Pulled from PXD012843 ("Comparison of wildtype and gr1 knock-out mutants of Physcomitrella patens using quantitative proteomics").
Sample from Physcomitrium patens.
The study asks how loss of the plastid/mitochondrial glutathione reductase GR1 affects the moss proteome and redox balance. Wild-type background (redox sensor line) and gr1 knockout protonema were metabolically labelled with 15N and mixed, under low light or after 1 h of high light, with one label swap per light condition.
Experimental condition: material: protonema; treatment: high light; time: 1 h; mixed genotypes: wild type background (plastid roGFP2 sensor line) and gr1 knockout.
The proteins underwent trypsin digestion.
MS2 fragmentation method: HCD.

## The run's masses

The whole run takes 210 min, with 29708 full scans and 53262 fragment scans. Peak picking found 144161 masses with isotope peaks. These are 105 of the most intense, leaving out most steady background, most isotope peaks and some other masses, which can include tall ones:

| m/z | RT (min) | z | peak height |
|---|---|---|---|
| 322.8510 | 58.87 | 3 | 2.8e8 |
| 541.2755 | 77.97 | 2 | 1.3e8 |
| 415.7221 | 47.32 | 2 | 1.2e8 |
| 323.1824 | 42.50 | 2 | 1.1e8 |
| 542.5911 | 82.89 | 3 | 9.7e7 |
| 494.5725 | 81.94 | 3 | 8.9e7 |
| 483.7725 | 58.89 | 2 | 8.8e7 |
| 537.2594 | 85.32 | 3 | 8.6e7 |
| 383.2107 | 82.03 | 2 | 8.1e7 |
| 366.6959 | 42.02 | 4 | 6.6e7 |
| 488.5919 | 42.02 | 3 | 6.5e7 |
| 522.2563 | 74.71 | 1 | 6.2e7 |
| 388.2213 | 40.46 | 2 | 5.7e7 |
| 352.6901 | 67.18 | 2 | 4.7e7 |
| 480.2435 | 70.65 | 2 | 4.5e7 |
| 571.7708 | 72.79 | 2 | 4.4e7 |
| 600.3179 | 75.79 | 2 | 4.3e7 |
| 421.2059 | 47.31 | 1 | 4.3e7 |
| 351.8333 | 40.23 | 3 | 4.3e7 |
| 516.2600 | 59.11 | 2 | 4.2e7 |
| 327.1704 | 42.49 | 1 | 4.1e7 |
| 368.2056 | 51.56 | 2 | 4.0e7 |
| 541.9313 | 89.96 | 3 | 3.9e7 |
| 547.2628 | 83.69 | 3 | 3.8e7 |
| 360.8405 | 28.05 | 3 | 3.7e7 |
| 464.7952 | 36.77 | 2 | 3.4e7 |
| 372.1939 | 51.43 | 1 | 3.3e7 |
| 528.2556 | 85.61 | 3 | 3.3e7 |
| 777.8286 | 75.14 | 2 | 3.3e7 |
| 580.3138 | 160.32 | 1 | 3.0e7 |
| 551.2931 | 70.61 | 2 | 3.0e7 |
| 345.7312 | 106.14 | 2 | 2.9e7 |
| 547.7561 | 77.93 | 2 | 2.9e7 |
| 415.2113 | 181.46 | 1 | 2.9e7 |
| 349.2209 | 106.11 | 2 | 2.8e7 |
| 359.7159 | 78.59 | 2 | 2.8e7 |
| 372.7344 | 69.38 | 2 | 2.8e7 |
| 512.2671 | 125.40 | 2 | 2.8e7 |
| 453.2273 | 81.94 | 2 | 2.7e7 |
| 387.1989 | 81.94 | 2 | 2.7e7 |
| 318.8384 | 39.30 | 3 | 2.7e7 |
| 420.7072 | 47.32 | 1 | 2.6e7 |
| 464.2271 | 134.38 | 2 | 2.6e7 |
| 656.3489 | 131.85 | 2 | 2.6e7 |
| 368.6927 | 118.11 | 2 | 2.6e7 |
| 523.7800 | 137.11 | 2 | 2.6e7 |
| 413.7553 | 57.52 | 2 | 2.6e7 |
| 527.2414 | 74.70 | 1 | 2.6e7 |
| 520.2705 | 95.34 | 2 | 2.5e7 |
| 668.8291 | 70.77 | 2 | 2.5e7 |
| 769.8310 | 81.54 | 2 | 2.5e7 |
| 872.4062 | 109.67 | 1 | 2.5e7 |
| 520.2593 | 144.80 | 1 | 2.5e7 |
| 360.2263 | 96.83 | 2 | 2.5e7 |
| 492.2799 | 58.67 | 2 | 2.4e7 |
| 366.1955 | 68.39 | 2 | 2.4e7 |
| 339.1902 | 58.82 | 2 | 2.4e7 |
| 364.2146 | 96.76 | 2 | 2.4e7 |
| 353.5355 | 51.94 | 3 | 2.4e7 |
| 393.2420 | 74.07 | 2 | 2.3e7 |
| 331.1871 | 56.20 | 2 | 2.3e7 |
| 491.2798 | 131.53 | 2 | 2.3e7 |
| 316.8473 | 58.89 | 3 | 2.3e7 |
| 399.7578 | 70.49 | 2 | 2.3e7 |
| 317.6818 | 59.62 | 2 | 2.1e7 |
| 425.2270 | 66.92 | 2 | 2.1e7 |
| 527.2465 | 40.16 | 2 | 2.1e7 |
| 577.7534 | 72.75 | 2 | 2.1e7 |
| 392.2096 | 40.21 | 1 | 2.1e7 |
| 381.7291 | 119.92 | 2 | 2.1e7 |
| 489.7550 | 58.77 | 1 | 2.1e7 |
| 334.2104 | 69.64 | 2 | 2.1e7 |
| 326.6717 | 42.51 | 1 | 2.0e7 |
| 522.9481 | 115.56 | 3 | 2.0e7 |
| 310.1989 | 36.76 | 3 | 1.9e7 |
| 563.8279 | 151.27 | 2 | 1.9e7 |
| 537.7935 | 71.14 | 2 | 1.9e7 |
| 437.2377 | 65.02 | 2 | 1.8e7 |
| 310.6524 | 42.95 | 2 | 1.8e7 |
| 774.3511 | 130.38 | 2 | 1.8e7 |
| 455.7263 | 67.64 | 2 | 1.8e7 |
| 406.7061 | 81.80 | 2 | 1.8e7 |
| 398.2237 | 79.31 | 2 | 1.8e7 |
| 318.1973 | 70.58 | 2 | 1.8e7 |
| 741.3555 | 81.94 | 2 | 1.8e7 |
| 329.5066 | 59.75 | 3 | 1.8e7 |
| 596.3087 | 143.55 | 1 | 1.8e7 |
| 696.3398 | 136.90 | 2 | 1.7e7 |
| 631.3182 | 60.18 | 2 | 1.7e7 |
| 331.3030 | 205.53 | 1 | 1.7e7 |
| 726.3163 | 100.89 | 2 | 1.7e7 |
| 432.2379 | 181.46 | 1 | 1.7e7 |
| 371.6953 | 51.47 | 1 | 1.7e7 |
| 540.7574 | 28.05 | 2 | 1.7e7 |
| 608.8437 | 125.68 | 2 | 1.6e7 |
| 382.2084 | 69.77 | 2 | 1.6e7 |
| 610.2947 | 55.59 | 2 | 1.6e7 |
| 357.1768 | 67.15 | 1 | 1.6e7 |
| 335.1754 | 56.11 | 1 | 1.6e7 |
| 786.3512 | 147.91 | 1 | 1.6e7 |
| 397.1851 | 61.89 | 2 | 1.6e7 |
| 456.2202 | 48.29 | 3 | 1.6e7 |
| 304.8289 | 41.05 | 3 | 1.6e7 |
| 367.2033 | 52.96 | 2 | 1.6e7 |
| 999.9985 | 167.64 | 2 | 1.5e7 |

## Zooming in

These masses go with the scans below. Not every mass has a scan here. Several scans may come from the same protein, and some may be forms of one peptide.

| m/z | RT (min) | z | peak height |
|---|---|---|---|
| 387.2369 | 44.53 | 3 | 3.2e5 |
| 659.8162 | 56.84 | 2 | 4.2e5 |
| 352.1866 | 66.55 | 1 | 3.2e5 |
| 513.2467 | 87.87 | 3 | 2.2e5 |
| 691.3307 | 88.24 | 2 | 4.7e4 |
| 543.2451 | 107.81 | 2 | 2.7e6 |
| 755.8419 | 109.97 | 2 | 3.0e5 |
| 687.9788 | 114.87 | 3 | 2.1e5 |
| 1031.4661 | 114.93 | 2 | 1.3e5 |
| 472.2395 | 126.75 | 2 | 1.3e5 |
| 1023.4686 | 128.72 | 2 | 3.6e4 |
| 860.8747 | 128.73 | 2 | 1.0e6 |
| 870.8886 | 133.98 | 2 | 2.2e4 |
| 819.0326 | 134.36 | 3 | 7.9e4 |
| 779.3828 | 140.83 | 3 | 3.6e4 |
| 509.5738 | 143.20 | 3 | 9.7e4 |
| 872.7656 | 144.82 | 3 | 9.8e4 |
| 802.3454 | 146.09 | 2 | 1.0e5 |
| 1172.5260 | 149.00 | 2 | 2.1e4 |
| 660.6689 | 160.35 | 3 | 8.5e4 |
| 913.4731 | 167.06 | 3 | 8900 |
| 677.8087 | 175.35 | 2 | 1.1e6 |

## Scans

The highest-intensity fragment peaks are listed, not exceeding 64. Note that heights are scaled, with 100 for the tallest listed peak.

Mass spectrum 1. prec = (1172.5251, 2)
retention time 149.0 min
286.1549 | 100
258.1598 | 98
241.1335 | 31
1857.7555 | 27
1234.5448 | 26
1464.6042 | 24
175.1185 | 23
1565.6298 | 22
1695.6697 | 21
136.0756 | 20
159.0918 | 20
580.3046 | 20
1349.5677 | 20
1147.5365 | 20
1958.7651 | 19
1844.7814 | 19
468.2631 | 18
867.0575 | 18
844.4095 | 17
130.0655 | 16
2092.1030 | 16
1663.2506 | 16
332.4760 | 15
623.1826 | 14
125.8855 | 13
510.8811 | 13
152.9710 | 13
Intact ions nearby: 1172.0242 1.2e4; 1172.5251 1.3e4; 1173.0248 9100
Labelled peaks:
- y1+, 175.1185
- y4+, 580.3046
- y6+, 844.4095
- y9+, 1147.5365
- y10+, 1234.5448
- y11+, 1349.5677
- y12+, 1464.6042
- y13+, 1565.6298
- y15+, 1857.7555
- y16+, 1958.7651
- b2+, 286.1549
- b4-H2O+, 468.2631
- a2+, 258.1598
- immonium Y, 136.0756
- immonium W, 159.0918
Top hit: WVVTYETDDSSSETYLYER picked at isotope +1
Confidence in the match: 99%
Could also be: none
Protein: Peptidase S9 prolyl oligopeptidase catalytic domain-containing protein (LOC112273389, A0A2K1IUG0)

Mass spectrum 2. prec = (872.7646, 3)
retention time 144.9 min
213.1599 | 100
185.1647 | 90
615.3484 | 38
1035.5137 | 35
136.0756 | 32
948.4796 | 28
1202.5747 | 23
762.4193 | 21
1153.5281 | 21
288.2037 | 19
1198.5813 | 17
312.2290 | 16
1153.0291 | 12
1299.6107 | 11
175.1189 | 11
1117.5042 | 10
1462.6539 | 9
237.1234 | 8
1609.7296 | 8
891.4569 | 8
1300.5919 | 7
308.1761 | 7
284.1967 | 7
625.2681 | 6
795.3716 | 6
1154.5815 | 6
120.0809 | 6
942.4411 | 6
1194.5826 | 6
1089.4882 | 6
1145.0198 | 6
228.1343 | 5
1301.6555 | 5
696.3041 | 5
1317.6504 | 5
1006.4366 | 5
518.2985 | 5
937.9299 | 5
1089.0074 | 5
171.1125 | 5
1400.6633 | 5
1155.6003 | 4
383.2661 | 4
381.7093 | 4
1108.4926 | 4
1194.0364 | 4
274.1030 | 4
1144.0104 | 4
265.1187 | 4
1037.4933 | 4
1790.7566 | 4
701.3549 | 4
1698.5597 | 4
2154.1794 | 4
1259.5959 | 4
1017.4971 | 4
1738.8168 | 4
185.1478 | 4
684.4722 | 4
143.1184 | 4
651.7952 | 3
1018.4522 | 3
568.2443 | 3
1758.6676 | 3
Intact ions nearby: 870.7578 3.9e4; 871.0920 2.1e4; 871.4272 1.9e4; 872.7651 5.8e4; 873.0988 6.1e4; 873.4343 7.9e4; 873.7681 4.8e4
Labelled peaks:
- y1+, 175.1189
- y2+, 288.2037
- y4+, 518.2985
- y5+, 615.3484
- y5++, 308.1761
- y6+, 762.4193
- y6++, 381.7093
- y7+, 891.4569
- y8+, 948.4796
- y9+, 1035.5137
- y10+, 1198.5813
- y11+, 1299.6107
- y13+, 1609.7296
- y15++, 937.9299
- y18++, 1089.0074
- y19++, 1117.5042
- y20++, 1153.0291
- y21++, 1202.5747
- b2+, 213.1599
- b3+, 312.2290
- b4+, 383.2661
- b11+, 1154.5815
- b12+, 1317.6504
- y9-H2O+, 1017.4971
- y19-H2O++, 1108.4926
- y20-H2O++, 1144.0104
- y21-NH3++, 1194.0364
- b13-NH3++, 701.3549
- a2+, 185.1647
- VA-CO internal, 143.1184
- VA internal, 171.1125
- VAG internal, 228.1343
- YT-CO internal, 237.1234
- YT internal, 265.1187
- SGE internal, 274.1030
- LVA internal, 284.1967
- immonium F, 120.0809
- immonium Y, 136.0756
- y20++ iso1, 1153.5281
Top hit: VLVAGSNTHQFYTYSGEFPTELR
Confidence in the match: 99%
Could also be: none
Protein: Galactose oxidase-like Early set domain-containing protein (LOC112294628, A9T6J0)

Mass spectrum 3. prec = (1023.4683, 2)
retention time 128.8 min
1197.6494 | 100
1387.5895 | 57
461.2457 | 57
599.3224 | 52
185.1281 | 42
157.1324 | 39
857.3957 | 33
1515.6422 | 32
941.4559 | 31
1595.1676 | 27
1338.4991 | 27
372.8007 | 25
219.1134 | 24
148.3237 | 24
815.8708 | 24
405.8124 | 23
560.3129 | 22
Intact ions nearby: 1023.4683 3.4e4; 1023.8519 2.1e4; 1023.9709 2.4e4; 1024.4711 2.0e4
Labelled peaks:
- y4+, 461.2457
- y5+, 560.3129
- y8+, 941.4559
- y12+, 1387.5895
- y15++, 857.3957
- b2+, 219.1134
Top hit: AFNPTQSEETYSMVTANR
Confidence in the match: 90%
Could also be: none
Protein: Photosystem II D2 protein (psbD, Q6YXN8)

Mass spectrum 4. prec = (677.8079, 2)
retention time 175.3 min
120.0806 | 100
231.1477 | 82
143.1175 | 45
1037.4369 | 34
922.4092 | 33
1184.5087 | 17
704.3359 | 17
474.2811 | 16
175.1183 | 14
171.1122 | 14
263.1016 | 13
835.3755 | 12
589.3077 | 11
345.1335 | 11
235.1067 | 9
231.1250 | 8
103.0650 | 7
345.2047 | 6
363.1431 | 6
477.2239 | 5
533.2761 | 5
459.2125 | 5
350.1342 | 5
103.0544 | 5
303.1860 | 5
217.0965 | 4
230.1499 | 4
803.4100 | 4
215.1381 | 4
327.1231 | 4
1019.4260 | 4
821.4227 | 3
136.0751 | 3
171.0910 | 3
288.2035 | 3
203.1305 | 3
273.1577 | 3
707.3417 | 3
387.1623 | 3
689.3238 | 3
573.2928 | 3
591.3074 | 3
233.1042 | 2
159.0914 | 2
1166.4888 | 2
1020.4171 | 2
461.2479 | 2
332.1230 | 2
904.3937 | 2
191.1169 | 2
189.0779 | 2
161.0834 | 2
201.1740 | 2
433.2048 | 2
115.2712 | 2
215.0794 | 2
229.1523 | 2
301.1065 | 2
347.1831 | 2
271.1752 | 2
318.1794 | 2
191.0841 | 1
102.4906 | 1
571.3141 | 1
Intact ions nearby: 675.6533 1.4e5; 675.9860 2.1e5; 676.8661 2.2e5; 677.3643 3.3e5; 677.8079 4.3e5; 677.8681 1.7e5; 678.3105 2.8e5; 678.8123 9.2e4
Labelled peaks:
- y1+, 175.1183
- y2+, 288.2035
- y3+, 474.2811
- y4+, 589.3077
- y5+, 704.3359
- y6+, 835.3755
- y7+, 922.4092
- y8+, 1037.4369
- y9+, 1184.5087
- b2+, 171.1122
- b3+, 318.1794
- b4+, 433.2048
- y2-NH3+, 271.1752
- y7-H2O+, 904.3937
- y8-H2O+, 1019.4260
- y8-NH3+, 1020.4171
- y9-H2O+, 1166.4888
- a2+, 143.1175
- FD-CO internal, 235.1067
- FD internal, 263.1016
- FDS-H2O internal, 332.1230
- FDS internal, 350.1342
- immonium F, 120.0806
- immonium W, 159.0914
Top hit: GLFDSMDDWLR
Confidence in the match: 99%
Could also be: none
Protein: Photosystem II D2 protein (psbD, Q6YXN8)

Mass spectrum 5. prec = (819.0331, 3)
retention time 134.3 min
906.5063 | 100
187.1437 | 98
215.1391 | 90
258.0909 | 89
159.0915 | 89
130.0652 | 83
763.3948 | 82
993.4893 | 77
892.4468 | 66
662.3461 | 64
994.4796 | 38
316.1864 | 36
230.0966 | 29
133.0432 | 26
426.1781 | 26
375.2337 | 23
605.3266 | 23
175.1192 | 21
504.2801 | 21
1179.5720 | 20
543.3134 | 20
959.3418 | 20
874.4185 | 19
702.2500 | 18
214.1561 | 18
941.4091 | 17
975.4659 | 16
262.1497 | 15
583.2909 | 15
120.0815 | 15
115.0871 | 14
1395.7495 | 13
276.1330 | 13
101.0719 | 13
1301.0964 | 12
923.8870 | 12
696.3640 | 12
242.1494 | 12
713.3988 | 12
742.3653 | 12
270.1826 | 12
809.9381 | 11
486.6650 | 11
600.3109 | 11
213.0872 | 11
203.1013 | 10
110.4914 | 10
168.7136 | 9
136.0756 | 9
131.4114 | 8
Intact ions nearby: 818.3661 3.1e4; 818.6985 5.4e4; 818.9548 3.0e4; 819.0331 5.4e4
Labelled peaks:
- y1+, 175.1192
- y2+, 262.1497
- y3+, 375.2337
- y4+, 504.2801
- y5+, 605.3266
- y6+, 662.3461
- y7+, 763.3948
- y8+, 892.4468
- y9+, 993.4893
- y10+, 1179.5720
- b2+, 215.1391
- b3+, 316.1864
- y8-H2O+, 874.4185
- y9-H2O+, 975.4659
- a2+, 187.1437
- PC(+57.02)-CO internal, 230.0966
- PC(+57.02) internal, 258.0909
- PC(+57.02)PA internal, 426.1781
- immonium C(cam), 133.0432
- immonium W, 159.0915
Top hit: TLTPC(+57.02)PASGNC(+57.02)DWTETGTELSR picked at isotope +2
Confidence in the match: 95%
Could also be: none
Protein: Galactose oxidase-like Early set domain-containing protein (LOC112294628, A9T6J0)

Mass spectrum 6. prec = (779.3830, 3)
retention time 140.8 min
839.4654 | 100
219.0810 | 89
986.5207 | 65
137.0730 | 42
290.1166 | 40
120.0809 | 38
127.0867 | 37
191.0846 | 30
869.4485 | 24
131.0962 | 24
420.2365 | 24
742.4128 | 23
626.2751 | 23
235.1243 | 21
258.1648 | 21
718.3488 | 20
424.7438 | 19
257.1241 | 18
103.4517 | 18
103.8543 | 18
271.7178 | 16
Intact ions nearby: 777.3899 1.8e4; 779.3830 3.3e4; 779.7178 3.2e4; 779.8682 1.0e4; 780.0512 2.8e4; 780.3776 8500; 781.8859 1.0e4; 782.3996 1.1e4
Labelled peaks:
- y6+, 742.4128
- y7+, 839.4654
- y7++, 420.2365
- b2+, 219.0810
- b3+, 290.1166
- b11++, 626.2751
- a2+, 191.0846
- immonium F, 120.0809
Top hit: M(+15.99)AAQDQPHENLVFPEEVLPR
Confidence in the match: 90%
Could also be: none
Protein: Photosystem II D2 protein (psbD, Q6YXN8)

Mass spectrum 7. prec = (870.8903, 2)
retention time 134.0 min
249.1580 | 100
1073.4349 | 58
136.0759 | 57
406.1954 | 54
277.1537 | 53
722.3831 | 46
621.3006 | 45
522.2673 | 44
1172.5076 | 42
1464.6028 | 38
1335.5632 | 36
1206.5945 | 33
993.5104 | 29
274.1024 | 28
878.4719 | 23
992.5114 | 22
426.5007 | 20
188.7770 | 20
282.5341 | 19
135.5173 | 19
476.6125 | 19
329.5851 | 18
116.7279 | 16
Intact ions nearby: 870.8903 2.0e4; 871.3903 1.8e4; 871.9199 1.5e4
Labelled peaks:
- y5+, 621.3006
- y8+, 1073.4349
- y9+, 1172.5076
- y10+, 1335.5632
- y11+, 1464.6028
- b2+, 277.1537
- b3+, 406.1954
- a2+, 249.1580
- immonium Y, 136.0759
Top hit: YLEYVEC(+57.02)YPEGYR
Confidence in the match: 90%
Could also be: none
Protein: Vitamin K epoxide reductase domain-containing protein (LOC112279682, A0A7I4DQM0)

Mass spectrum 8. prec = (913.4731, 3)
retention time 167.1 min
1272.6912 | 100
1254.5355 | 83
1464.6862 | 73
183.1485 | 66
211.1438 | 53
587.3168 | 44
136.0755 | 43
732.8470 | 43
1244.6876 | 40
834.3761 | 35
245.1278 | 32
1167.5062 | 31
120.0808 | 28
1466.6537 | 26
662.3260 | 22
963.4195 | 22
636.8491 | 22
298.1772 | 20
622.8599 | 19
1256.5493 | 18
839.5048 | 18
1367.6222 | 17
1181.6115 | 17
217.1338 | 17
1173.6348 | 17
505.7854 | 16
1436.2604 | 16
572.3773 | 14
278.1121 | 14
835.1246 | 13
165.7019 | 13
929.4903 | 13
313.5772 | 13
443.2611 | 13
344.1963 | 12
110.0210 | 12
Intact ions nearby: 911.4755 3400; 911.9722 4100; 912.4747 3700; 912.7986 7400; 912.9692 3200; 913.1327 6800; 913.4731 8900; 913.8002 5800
Labelled peaks: none
Top hit: unidentified

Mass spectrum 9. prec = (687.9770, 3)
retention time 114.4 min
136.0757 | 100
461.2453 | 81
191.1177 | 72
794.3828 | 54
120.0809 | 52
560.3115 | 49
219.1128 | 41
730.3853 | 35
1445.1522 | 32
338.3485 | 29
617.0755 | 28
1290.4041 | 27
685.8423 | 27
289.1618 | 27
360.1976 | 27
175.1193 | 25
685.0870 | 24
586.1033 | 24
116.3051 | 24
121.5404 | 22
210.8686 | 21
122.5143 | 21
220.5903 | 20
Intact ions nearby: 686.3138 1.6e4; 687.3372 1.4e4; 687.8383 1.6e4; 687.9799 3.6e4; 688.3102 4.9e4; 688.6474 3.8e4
Against scan 3, this peptide measures about 15.99 Da heavier. The peaks in common include scan 3's b2+, y4+ and y5+.
Labelled peaks:
- y1+, 175.1193
- y2+, 289.1618
- y3+, 360.1976
- y4+, 461.2453
- y5+, 560.3115
- y7+, 794.3828
- b2+, 219.1128
- y7-CH4SO+, 730.3853
- a2+, 191.1177
- immonium F, 120.0809
- immonium Y, 136.0757
Top hit: AFNPTQSEETYSM(+15.99)VTANR
Confidence in the match: 90%
Could also be: none
Protein: Photosystem II D2 protein (psbD, Q6YXN8)

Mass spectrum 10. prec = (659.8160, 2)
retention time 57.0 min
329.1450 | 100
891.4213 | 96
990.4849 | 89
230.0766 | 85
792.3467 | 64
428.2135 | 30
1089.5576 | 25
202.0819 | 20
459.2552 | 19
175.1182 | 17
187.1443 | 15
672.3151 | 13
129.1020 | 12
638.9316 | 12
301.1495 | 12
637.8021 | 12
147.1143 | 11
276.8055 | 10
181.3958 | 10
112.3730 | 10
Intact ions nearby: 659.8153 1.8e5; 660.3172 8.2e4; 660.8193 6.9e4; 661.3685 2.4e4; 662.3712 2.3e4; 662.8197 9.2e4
Labelled peaks:
- y1+, 175.1182
- y7+, 792.3467
- y8+, 891.4213
- y9+, 990.4849
- y10+, 1089.5576
- b2+, 230.0766
- b3+, 329.1450
- b4+, 428.2135
- a2+, 202.0819
- a3+, 301.1495
Top hit: NDVVVNTGESER
Confidence in the match: 90%
Could also be: none
Protein: Peptidase S9 prolyl oligopeptidase catalytic domain-containing protein (LOC112273389, A0A2K1IUG0)

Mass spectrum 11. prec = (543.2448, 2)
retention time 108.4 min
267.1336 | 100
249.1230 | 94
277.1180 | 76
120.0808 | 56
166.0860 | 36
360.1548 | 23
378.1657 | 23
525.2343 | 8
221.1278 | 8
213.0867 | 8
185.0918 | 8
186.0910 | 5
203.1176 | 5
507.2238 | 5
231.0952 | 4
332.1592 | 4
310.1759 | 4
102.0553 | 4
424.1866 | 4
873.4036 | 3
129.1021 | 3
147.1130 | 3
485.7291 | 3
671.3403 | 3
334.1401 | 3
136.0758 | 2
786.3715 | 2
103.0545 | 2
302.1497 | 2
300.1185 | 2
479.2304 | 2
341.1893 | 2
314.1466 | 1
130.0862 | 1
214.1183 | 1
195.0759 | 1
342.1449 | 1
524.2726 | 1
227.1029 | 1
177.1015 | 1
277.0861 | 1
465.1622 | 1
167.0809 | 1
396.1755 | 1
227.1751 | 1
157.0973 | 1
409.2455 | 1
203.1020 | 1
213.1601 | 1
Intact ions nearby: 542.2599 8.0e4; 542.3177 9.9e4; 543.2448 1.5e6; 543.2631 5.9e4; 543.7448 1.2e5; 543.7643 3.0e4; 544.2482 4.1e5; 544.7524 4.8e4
Labelled peaks:
- y1+, 147.1130
- y2+, 310.1759
- y3+, 409.2455
- y4+, 524.2726
- y5+, 671.3403
- y6+, 786.3715
- y7+, 873.4036
- y8++, 485.7291
- b2+, 213.0867
- b3+, 300.1185
- y1-H2O+, 129.1021
- y1-NH3+, 130.0862
- b2-H2O+, 195.0759
- a2+, 185.0918
- immonium F, 120.0808
- immonium Y, 136.0758
Top hit: DPSDFDVYK
Confidence in the match: 99%
Could also be: none
Protein: Peptidase S9 prolyl oligopeptidase catalytic domain-containing protein (LOC112273389, A0A2K1IUG0)

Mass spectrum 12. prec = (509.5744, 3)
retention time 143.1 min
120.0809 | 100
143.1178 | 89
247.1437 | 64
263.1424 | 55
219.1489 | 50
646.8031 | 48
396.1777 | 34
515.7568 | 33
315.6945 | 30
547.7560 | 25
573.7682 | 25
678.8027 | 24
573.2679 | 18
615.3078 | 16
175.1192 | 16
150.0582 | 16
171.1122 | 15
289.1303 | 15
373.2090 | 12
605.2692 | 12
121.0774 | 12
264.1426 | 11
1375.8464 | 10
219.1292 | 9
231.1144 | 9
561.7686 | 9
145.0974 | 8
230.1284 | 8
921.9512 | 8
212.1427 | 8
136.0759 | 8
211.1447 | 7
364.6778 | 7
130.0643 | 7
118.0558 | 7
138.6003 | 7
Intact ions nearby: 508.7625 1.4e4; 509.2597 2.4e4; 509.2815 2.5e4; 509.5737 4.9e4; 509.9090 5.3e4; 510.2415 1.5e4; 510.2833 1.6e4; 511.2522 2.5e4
Labelled peaks:
- y1+, 175.1192
- y4++, 315.6945
- y5++, 373.2090
- y8++, 547.7560
- y9++, 605.2692
- y10++, 678.8027
- b2+, 171.1122
- y8-CH4SO++, 515.7568
- y9-CH4SO++, 573.2679
- y10-CH4SO++, 646.8031
- a2+, 143.1178
- immonium F, 120.0809
- y9-CH4SO++ iso1, 573.7682
Top hit: GLFDSM(+15.99)DDWLRR
Confidence in the match: 99%
Could also be: none
Protein: Photosystem II D2 protein (psbD, Q6YXN8)

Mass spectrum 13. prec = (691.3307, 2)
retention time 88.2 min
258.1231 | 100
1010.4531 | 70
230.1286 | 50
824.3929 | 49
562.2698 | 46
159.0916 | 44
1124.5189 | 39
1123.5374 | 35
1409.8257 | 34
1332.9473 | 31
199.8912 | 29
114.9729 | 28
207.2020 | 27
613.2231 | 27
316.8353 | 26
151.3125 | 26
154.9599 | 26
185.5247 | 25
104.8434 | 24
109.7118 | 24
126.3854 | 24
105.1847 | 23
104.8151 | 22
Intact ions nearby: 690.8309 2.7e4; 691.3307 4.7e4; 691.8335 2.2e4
Labelled peaks:
- y7+, 824.3929
- y9+, 1010.4531
- y10+, 1123.5374
- y10++, 562.2698
- b2+, 258.1231
- a2+, 230.1286
- immonium W, 159.0916
Top hit: WAIGEGYADKDR picked at isotope +1
Confidence in the match: 75%
Could also be: another sequence or form (25%)
Protein: Peptidase S9 prolyl oligopeptidase catalytic domain-containing protein (LOC112273389, A0A2K1IUG0), if the peptide is right

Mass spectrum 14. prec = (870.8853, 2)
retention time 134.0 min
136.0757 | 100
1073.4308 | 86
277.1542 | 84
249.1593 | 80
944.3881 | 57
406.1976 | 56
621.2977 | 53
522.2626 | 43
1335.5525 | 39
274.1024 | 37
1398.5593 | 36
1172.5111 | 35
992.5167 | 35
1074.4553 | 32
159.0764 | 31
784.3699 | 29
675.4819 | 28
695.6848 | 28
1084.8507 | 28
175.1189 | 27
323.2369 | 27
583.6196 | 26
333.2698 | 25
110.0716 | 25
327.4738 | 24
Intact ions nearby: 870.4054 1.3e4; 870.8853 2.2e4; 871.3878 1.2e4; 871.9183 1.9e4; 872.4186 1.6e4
The same precursor as scan 7 and at about the same time. The peaks in common include that scan's b2+, b3+, y5+, y8+, y9+ and y10+.
Labelled peaks:
- y1+, 175.1189
- y5+, 621.2977
- y6+, 784.3699
- y7+, 944.3881
- y8+, 1073.4308
- y9+, 1172.5111
- y10+, 1335.5525
- b2+, 277.1542
- b3+, 406.1976
- a2+, 249.1593
- immonium Y, 136.0757
Top hit: YLEYVEC(+57.02)YPEGYR
Confidence in the match: 99%
Could also be: none
Protein: Vitamin K epoxide reductase domain-containing protein (LOC112279682, A0A7I4DQM0)

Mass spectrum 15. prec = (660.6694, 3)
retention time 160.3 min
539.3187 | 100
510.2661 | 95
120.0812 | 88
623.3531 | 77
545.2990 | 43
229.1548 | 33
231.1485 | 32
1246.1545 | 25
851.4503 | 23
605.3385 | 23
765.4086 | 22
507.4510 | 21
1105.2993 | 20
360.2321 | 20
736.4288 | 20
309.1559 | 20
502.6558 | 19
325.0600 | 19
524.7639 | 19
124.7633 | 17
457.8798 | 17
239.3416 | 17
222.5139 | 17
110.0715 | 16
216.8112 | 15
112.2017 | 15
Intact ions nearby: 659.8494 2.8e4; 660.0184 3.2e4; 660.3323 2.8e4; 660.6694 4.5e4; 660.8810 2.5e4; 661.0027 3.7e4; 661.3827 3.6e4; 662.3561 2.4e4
Labelled peaks:
- y4+, 510.2661
- y6+, 736.4288
- y7+, 851.4503
- b6+, 623.3531
- b6-H2O+, 605.3385
- immonium H, 110.0715
- immonium F, 120.0812
Top hit: VLHSSVQDDFDLLTSFR picked at isotope +1
Confidence in the match: 90%
Could also be: none
Protein: Peptidase S9 prolyl oligopeptidase catalytic domain-containing protein (LOC112273389, A0A2K1IUG0)

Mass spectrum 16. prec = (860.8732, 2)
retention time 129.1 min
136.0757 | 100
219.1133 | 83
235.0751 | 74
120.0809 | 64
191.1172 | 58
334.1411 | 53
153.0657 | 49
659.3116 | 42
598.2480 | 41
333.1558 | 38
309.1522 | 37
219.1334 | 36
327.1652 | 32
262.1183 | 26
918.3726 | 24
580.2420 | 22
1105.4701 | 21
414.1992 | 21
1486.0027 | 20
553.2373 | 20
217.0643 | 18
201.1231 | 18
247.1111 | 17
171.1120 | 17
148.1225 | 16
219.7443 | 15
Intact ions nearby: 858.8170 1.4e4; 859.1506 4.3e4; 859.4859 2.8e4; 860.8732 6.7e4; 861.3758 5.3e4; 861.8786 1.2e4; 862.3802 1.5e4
Labelled peaks:
- y2+, 219.1334
- b2+, 219.1133
- b3+, 333.1558
- b6+, 659.3116
- b10+, 1105.4701
- y2-H2O+, 201.1231
- y5-H2O+, 598.2480
- a2+, 191.1172
- SM(+15.99)-H2O internal, 217.0643
- SM(+15.99) internal, 235.0751
- M(+15.99)V internal, 247.1111
- FN internal, 262.1183
- PTQ-H2O internal, 309.1522
- PTQ internal, 327.1652
- SM(+15.99)V internal, 334.1411
- PTQS internal, 414.1992
- immonium F, 120.0809
- immonium Y, 136.0757
Top hit: AFNPTQSEETYSM(+15.99)VT
Confidence in the match: 90%
Could also be: none
Protein: Photosystem II D2 protein (psbD, Q6YXN8)

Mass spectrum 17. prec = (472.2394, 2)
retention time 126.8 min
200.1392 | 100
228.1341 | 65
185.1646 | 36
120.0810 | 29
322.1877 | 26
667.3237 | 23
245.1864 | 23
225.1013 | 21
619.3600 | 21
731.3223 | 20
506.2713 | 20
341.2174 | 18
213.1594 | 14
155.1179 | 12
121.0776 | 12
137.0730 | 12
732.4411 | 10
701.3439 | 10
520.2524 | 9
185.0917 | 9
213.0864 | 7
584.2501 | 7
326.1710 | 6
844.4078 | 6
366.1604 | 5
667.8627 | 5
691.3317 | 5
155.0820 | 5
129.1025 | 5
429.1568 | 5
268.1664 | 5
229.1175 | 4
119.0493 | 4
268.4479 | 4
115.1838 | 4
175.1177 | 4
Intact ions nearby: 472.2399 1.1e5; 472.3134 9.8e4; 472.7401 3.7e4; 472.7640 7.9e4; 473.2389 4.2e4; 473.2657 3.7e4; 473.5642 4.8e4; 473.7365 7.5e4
Labelled peaks:
- y1+, 175.1177
- y2+, 322.1877
- y4+, 584.2501
- y5+, 731.3223
- y5++, 366.1604
- y6+, 844.4078
- b2+, 213.1594
- y4-CH4SO+, 520.2524
- y5-CH4SO+, 667.3237
- a2+, 185.1646
- immonium F, 120.0810
Top hit: VLFM(+15.99)DFR
Confidence in the match: 99%
Could also be: none
Protein: Peptidase S9 prolyl oligopeptidase catalytic domain-containing protein (LOC112273389, A0A2K1IUG0)

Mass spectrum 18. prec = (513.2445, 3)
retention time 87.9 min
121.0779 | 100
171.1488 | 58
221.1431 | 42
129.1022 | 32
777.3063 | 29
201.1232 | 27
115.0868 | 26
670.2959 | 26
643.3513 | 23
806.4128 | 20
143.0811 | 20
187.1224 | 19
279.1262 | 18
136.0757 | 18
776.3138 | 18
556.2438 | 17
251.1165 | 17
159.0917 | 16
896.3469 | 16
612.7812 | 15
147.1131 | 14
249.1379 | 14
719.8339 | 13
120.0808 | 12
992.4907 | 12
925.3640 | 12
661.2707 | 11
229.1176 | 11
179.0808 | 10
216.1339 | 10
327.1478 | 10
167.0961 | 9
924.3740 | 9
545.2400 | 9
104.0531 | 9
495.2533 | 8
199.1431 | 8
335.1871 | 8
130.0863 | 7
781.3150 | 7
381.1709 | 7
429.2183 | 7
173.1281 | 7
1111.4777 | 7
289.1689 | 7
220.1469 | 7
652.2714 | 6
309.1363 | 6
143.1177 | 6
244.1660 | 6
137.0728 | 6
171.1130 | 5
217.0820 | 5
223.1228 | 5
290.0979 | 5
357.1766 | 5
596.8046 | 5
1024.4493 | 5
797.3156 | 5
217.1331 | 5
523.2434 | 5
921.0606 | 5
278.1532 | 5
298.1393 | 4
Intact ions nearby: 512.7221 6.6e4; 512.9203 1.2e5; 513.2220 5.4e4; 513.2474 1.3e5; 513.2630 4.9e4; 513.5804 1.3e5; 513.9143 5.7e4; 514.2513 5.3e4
Labelled peaks:
- y1+, 147.1131
- y2+, 278.1532
- y4+, 523.2434
- y5+, 652.2714
- y6+, 781.3150
- y7+, 896.3469
- y8+, 1024.4493
- y9+, 1111.4777
- y9++, 556.2438
- y10++, 612.7812
- y11++, 670.2959
- y12++, 719.8339
- b2+, 199.1431
- y1-H2O+, 129.1022
- y1-NH3+, 130.0863
- a2+, 171.1488
- immonium M, 104.0531
Top hit: VVDLSKDEEMNMK
Confidence in the match: 99%
Could also be: none
Protein: Peptidase S9 prolyl oligopeptidase catalytic domain-containing protein (LOC112273389, A0A2K1IUG0)

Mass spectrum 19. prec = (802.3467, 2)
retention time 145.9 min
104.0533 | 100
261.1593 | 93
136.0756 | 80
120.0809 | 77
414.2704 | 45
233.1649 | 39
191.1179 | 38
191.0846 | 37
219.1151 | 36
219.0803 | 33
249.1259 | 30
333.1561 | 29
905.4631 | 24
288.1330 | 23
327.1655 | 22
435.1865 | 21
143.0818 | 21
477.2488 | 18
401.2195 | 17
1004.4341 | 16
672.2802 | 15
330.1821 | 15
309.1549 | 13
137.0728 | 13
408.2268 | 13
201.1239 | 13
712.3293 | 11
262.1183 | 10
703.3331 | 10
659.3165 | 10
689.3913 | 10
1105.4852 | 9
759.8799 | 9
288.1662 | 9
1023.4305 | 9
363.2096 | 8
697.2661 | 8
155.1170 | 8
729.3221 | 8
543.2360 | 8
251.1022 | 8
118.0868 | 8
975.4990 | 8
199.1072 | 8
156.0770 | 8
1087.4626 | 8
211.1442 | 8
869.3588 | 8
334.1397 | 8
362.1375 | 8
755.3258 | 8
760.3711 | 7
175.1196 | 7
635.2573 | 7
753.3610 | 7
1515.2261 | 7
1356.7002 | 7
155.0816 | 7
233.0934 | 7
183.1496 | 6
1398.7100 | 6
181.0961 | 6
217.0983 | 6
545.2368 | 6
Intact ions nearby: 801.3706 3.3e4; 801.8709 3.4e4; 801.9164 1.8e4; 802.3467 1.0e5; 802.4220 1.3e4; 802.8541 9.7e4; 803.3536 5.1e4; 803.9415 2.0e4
Relative to scan 16, this peptide measures about 117.05 Da lighter. The peaks in common include scan 16's b2+, b3+, b6+ and b10+.
Labelled peaks:
- y1+, 118.0868
- y2+, 249.1259
- y6+, 729.3221
- b2+, 219.1151
- b3+, 333.1561
- b6+, 659.3165
- b9+, 1004.4341
- b10+, 1105.4852
- b10-H2O+, 1087.4626
- a2+, 191.1179
- PTQ-H2O internal, 309.1549
- PTQ internal, 327.1655
- immonium M, 104.0533
- immonium F, 120.0809
- immonium Y, 136.0756
Top hit: AFNPTQSEETYSMV
Confidence in the match: 90%
Could also be: none
Protein: Photosystem II D2 protein (psbD, Q6YXN8)

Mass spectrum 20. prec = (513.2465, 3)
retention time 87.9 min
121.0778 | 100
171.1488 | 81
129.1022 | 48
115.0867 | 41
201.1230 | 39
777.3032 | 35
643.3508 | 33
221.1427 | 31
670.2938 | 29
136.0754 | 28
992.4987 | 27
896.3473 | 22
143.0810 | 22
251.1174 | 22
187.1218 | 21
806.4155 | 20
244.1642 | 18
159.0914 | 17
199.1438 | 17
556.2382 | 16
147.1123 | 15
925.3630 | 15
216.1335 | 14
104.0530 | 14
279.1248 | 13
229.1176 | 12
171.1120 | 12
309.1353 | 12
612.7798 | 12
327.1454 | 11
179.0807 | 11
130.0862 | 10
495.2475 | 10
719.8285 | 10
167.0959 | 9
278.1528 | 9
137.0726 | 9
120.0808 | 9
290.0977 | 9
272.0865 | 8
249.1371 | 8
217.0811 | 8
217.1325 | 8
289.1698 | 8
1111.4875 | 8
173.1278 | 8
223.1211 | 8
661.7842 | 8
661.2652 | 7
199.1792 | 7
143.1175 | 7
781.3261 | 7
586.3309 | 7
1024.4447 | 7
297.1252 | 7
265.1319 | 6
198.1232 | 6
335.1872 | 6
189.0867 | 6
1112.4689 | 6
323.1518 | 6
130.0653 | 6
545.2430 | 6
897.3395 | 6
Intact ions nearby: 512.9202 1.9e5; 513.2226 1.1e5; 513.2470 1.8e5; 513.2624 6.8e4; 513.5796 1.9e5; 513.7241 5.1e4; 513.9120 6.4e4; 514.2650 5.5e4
Same precursor as scan 18 and at about the same time. Shared peaks include scan 18's y6+, y7+, y8+, y9+, y9++, y10++, y11++ and y12++.
Labelled peaks:
- y1+, 147.1123
- y2+, 278.1528
- y6+, 781.3261
- y7+, 896.3473
- y8+, 1024.4447
- y9+, 1111.4875
- y9++, 556.2382
- y10++, 612.7798
- y11++, 670.2938
- y12++, 719.8285
- b2+, 199.1438
- y1-H2O+, 129.1022
- y1-NH3+, 130.0862
- y11-NH3++, 661.7842
- a2+, 171.1488
- immonium M, 104.0530
Top hit: VVDLSKDEEMNMK
Confidence in the match: 99%
Could also be: none
Protein: Peptidase S9 prolyl oligopeptidase catalytic domain-containing protein (LOC112273389, A0A2K1IUG0)

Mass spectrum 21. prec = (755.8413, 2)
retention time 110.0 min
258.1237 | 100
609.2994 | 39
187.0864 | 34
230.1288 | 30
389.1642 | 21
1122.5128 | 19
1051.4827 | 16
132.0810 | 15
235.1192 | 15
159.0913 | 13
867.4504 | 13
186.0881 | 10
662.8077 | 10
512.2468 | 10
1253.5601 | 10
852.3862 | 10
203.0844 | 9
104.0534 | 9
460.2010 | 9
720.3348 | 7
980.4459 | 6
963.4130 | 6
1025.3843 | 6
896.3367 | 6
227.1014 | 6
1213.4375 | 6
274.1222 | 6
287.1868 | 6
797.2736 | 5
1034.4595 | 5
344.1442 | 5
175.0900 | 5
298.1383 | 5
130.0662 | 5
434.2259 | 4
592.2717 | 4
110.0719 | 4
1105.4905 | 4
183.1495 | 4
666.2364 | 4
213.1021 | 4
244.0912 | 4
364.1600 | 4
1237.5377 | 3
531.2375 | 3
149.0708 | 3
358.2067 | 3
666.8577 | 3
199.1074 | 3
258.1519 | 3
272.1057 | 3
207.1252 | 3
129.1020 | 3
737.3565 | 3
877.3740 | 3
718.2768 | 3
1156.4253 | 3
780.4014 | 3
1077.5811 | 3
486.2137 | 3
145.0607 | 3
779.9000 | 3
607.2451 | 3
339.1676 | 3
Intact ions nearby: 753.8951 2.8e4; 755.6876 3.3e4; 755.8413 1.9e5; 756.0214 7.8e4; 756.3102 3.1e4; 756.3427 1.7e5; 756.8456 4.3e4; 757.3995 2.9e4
Labelled peaks:
- y4+, 512.2468
- y5+, 609.2994
- y6+, 737.3565
- y7+, 852.3862
- y8+, 980.4459
- y9+, 1051.4827
- y10+, 1122.5128
- y11+, 1253.5601
- b2+, 258.1237
- b3+, 389.1642
- b4+, 460.2010
- b5+, 531.2375
- y5-NH3+, 592.2717
- y8-NH3+, 963.4130
- y9-NH3+, 1034.4595
- y10-NH3+, 1105.4905
- a2+, 230.1288
- MA-CO internal, 175.0900
- MA internal, 203.0844
- PH-CO internal, 207.1252
- PH internal, 235.1192
- QD internal, 244.0912
- MAA internal, 274.1222
- PHE internal, 364.1600
- immonium M, 104.0534
- immonium H, 110.0719
- immonium W, 159.0913
Top hit: AWMAAQDQPHENL
Confidence in the match: 99%
Could also be: none
Protein: Photosystem II D2 protein (psbD, Q6YXN8)

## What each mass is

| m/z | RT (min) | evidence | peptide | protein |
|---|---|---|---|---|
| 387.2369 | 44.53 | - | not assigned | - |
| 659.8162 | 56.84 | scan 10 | NDVVVNTGESER | Peptidase S9 prolyl oligopeptidase catalytic domain-containing protein (A0A2K1IUG0) |
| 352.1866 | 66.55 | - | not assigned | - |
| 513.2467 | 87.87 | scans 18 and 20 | VVDLSKDEEMNMK | Peptidase S9 prolyl oligopeptidase catalytic domain-containing protein (A0A2K1IUG0) |
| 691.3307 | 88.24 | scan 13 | WAIGEGYADKDR picked at isotope +1 (uncertain) | Peptidase S9 prolyl oligopeptidase catalytic domain-containing protein (A0A2K1IUG0), if the peptide is right |
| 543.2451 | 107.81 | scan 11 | DPSDFDVYK | Peptidase S9 prolyl oligopeptidase catalytic domain-containing protein (A0A2K1IUG0) |
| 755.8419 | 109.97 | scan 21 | AWMAAQDQPHENL | psbD |
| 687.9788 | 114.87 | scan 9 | AFNPTQSEETYSM(+15.99)VTANR | psbD |
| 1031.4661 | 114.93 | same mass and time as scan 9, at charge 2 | AFNPTQSEETYSM(+15.99)VTANR | psbD |
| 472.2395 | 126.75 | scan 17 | VLFM(+15.99)DFR | Peptidase S9 prolyl oligopeptidase catalytic domain-containing protein (A0A2K1IUG0) |
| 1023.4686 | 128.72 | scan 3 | AFNPTQSEETYSMVTANR | psbD |
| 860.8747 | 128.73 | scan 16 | AFNPTQSEETYSM(+15.99)VT | psbD |
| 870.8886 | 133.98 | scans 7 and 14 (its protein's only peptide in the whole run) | YLEYVEC(+57.02)YPEGYR | Vitamin K epoxide reductase domain-containing protein (A0A7I4DQM0) (rests on one peptide) |
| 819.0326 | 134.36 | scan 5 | TLTPC(+57.02)PASGNC(+57.02)DWTETGTELSR picked at isotope +2 | Galactose oxidase-like Early set domain-containing protein (A9T6J0) |
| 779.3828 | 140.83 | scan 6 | M(+15.99)AAQDQPHENLVFPEEVLPR | psbD |
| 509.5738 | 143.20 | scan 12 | GLFDSM(+15.99)DDWLRR | psbD |
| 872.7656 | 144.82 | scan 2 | VLVAGSNTHQFYTYSGEFPTELR | Galactose oxidase-like Early set domain-containing protein (A9T6J0) |
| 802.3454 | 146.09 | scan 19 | AFNPTQSEETYSMV | psbD |
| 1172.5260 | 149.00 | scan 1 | WVVTYETDDSSSETYLYER picked at isotope +1 | Peptidase S9 prolyl oligopeptidase catalytic domain-containing protein (A0A2K1IUG0) |
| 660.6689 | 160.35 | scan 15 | VLHSSVQDDFDLLTSFR picked at isotope +1 | Peptidase S9 prolyl oligopeptidase catalytic domain-containing protein (A0A2K1IUG0) |
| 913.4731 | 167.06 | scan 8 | not assigned | - |
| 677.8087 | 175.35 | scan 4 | GLFDSMDDWLR | psbD |

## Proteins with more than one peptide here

- Scans 1, 10, 11, 15, 17, 18 and 20: 6 peptides of Peptidase S9 prolyl oligopeptidase catalytic domain-containing protein (LOC112273389, A0A2K1IUG0). These scans cover residues 152-160, 283-289, 307-323, 339-357, 546-558 and 579-590 of its 659 residues. Scan 13 may belong here too.
- Scans 2 and 5: 2 peptides of Galactose oxidase-like Early set domain-containing protein (LOC112294628, A9T6J0). These scans cover residues 138-159 and 393-415 of its 533 residues.
- Scans 3, 4, 6, 9, 12, 16, 19 and 21: 7 peptides of Photosystem II D2 protein (psbD, Q6YXN8). These scans cover residues 14-25, 235-252 and 328-349 of its 353 residues.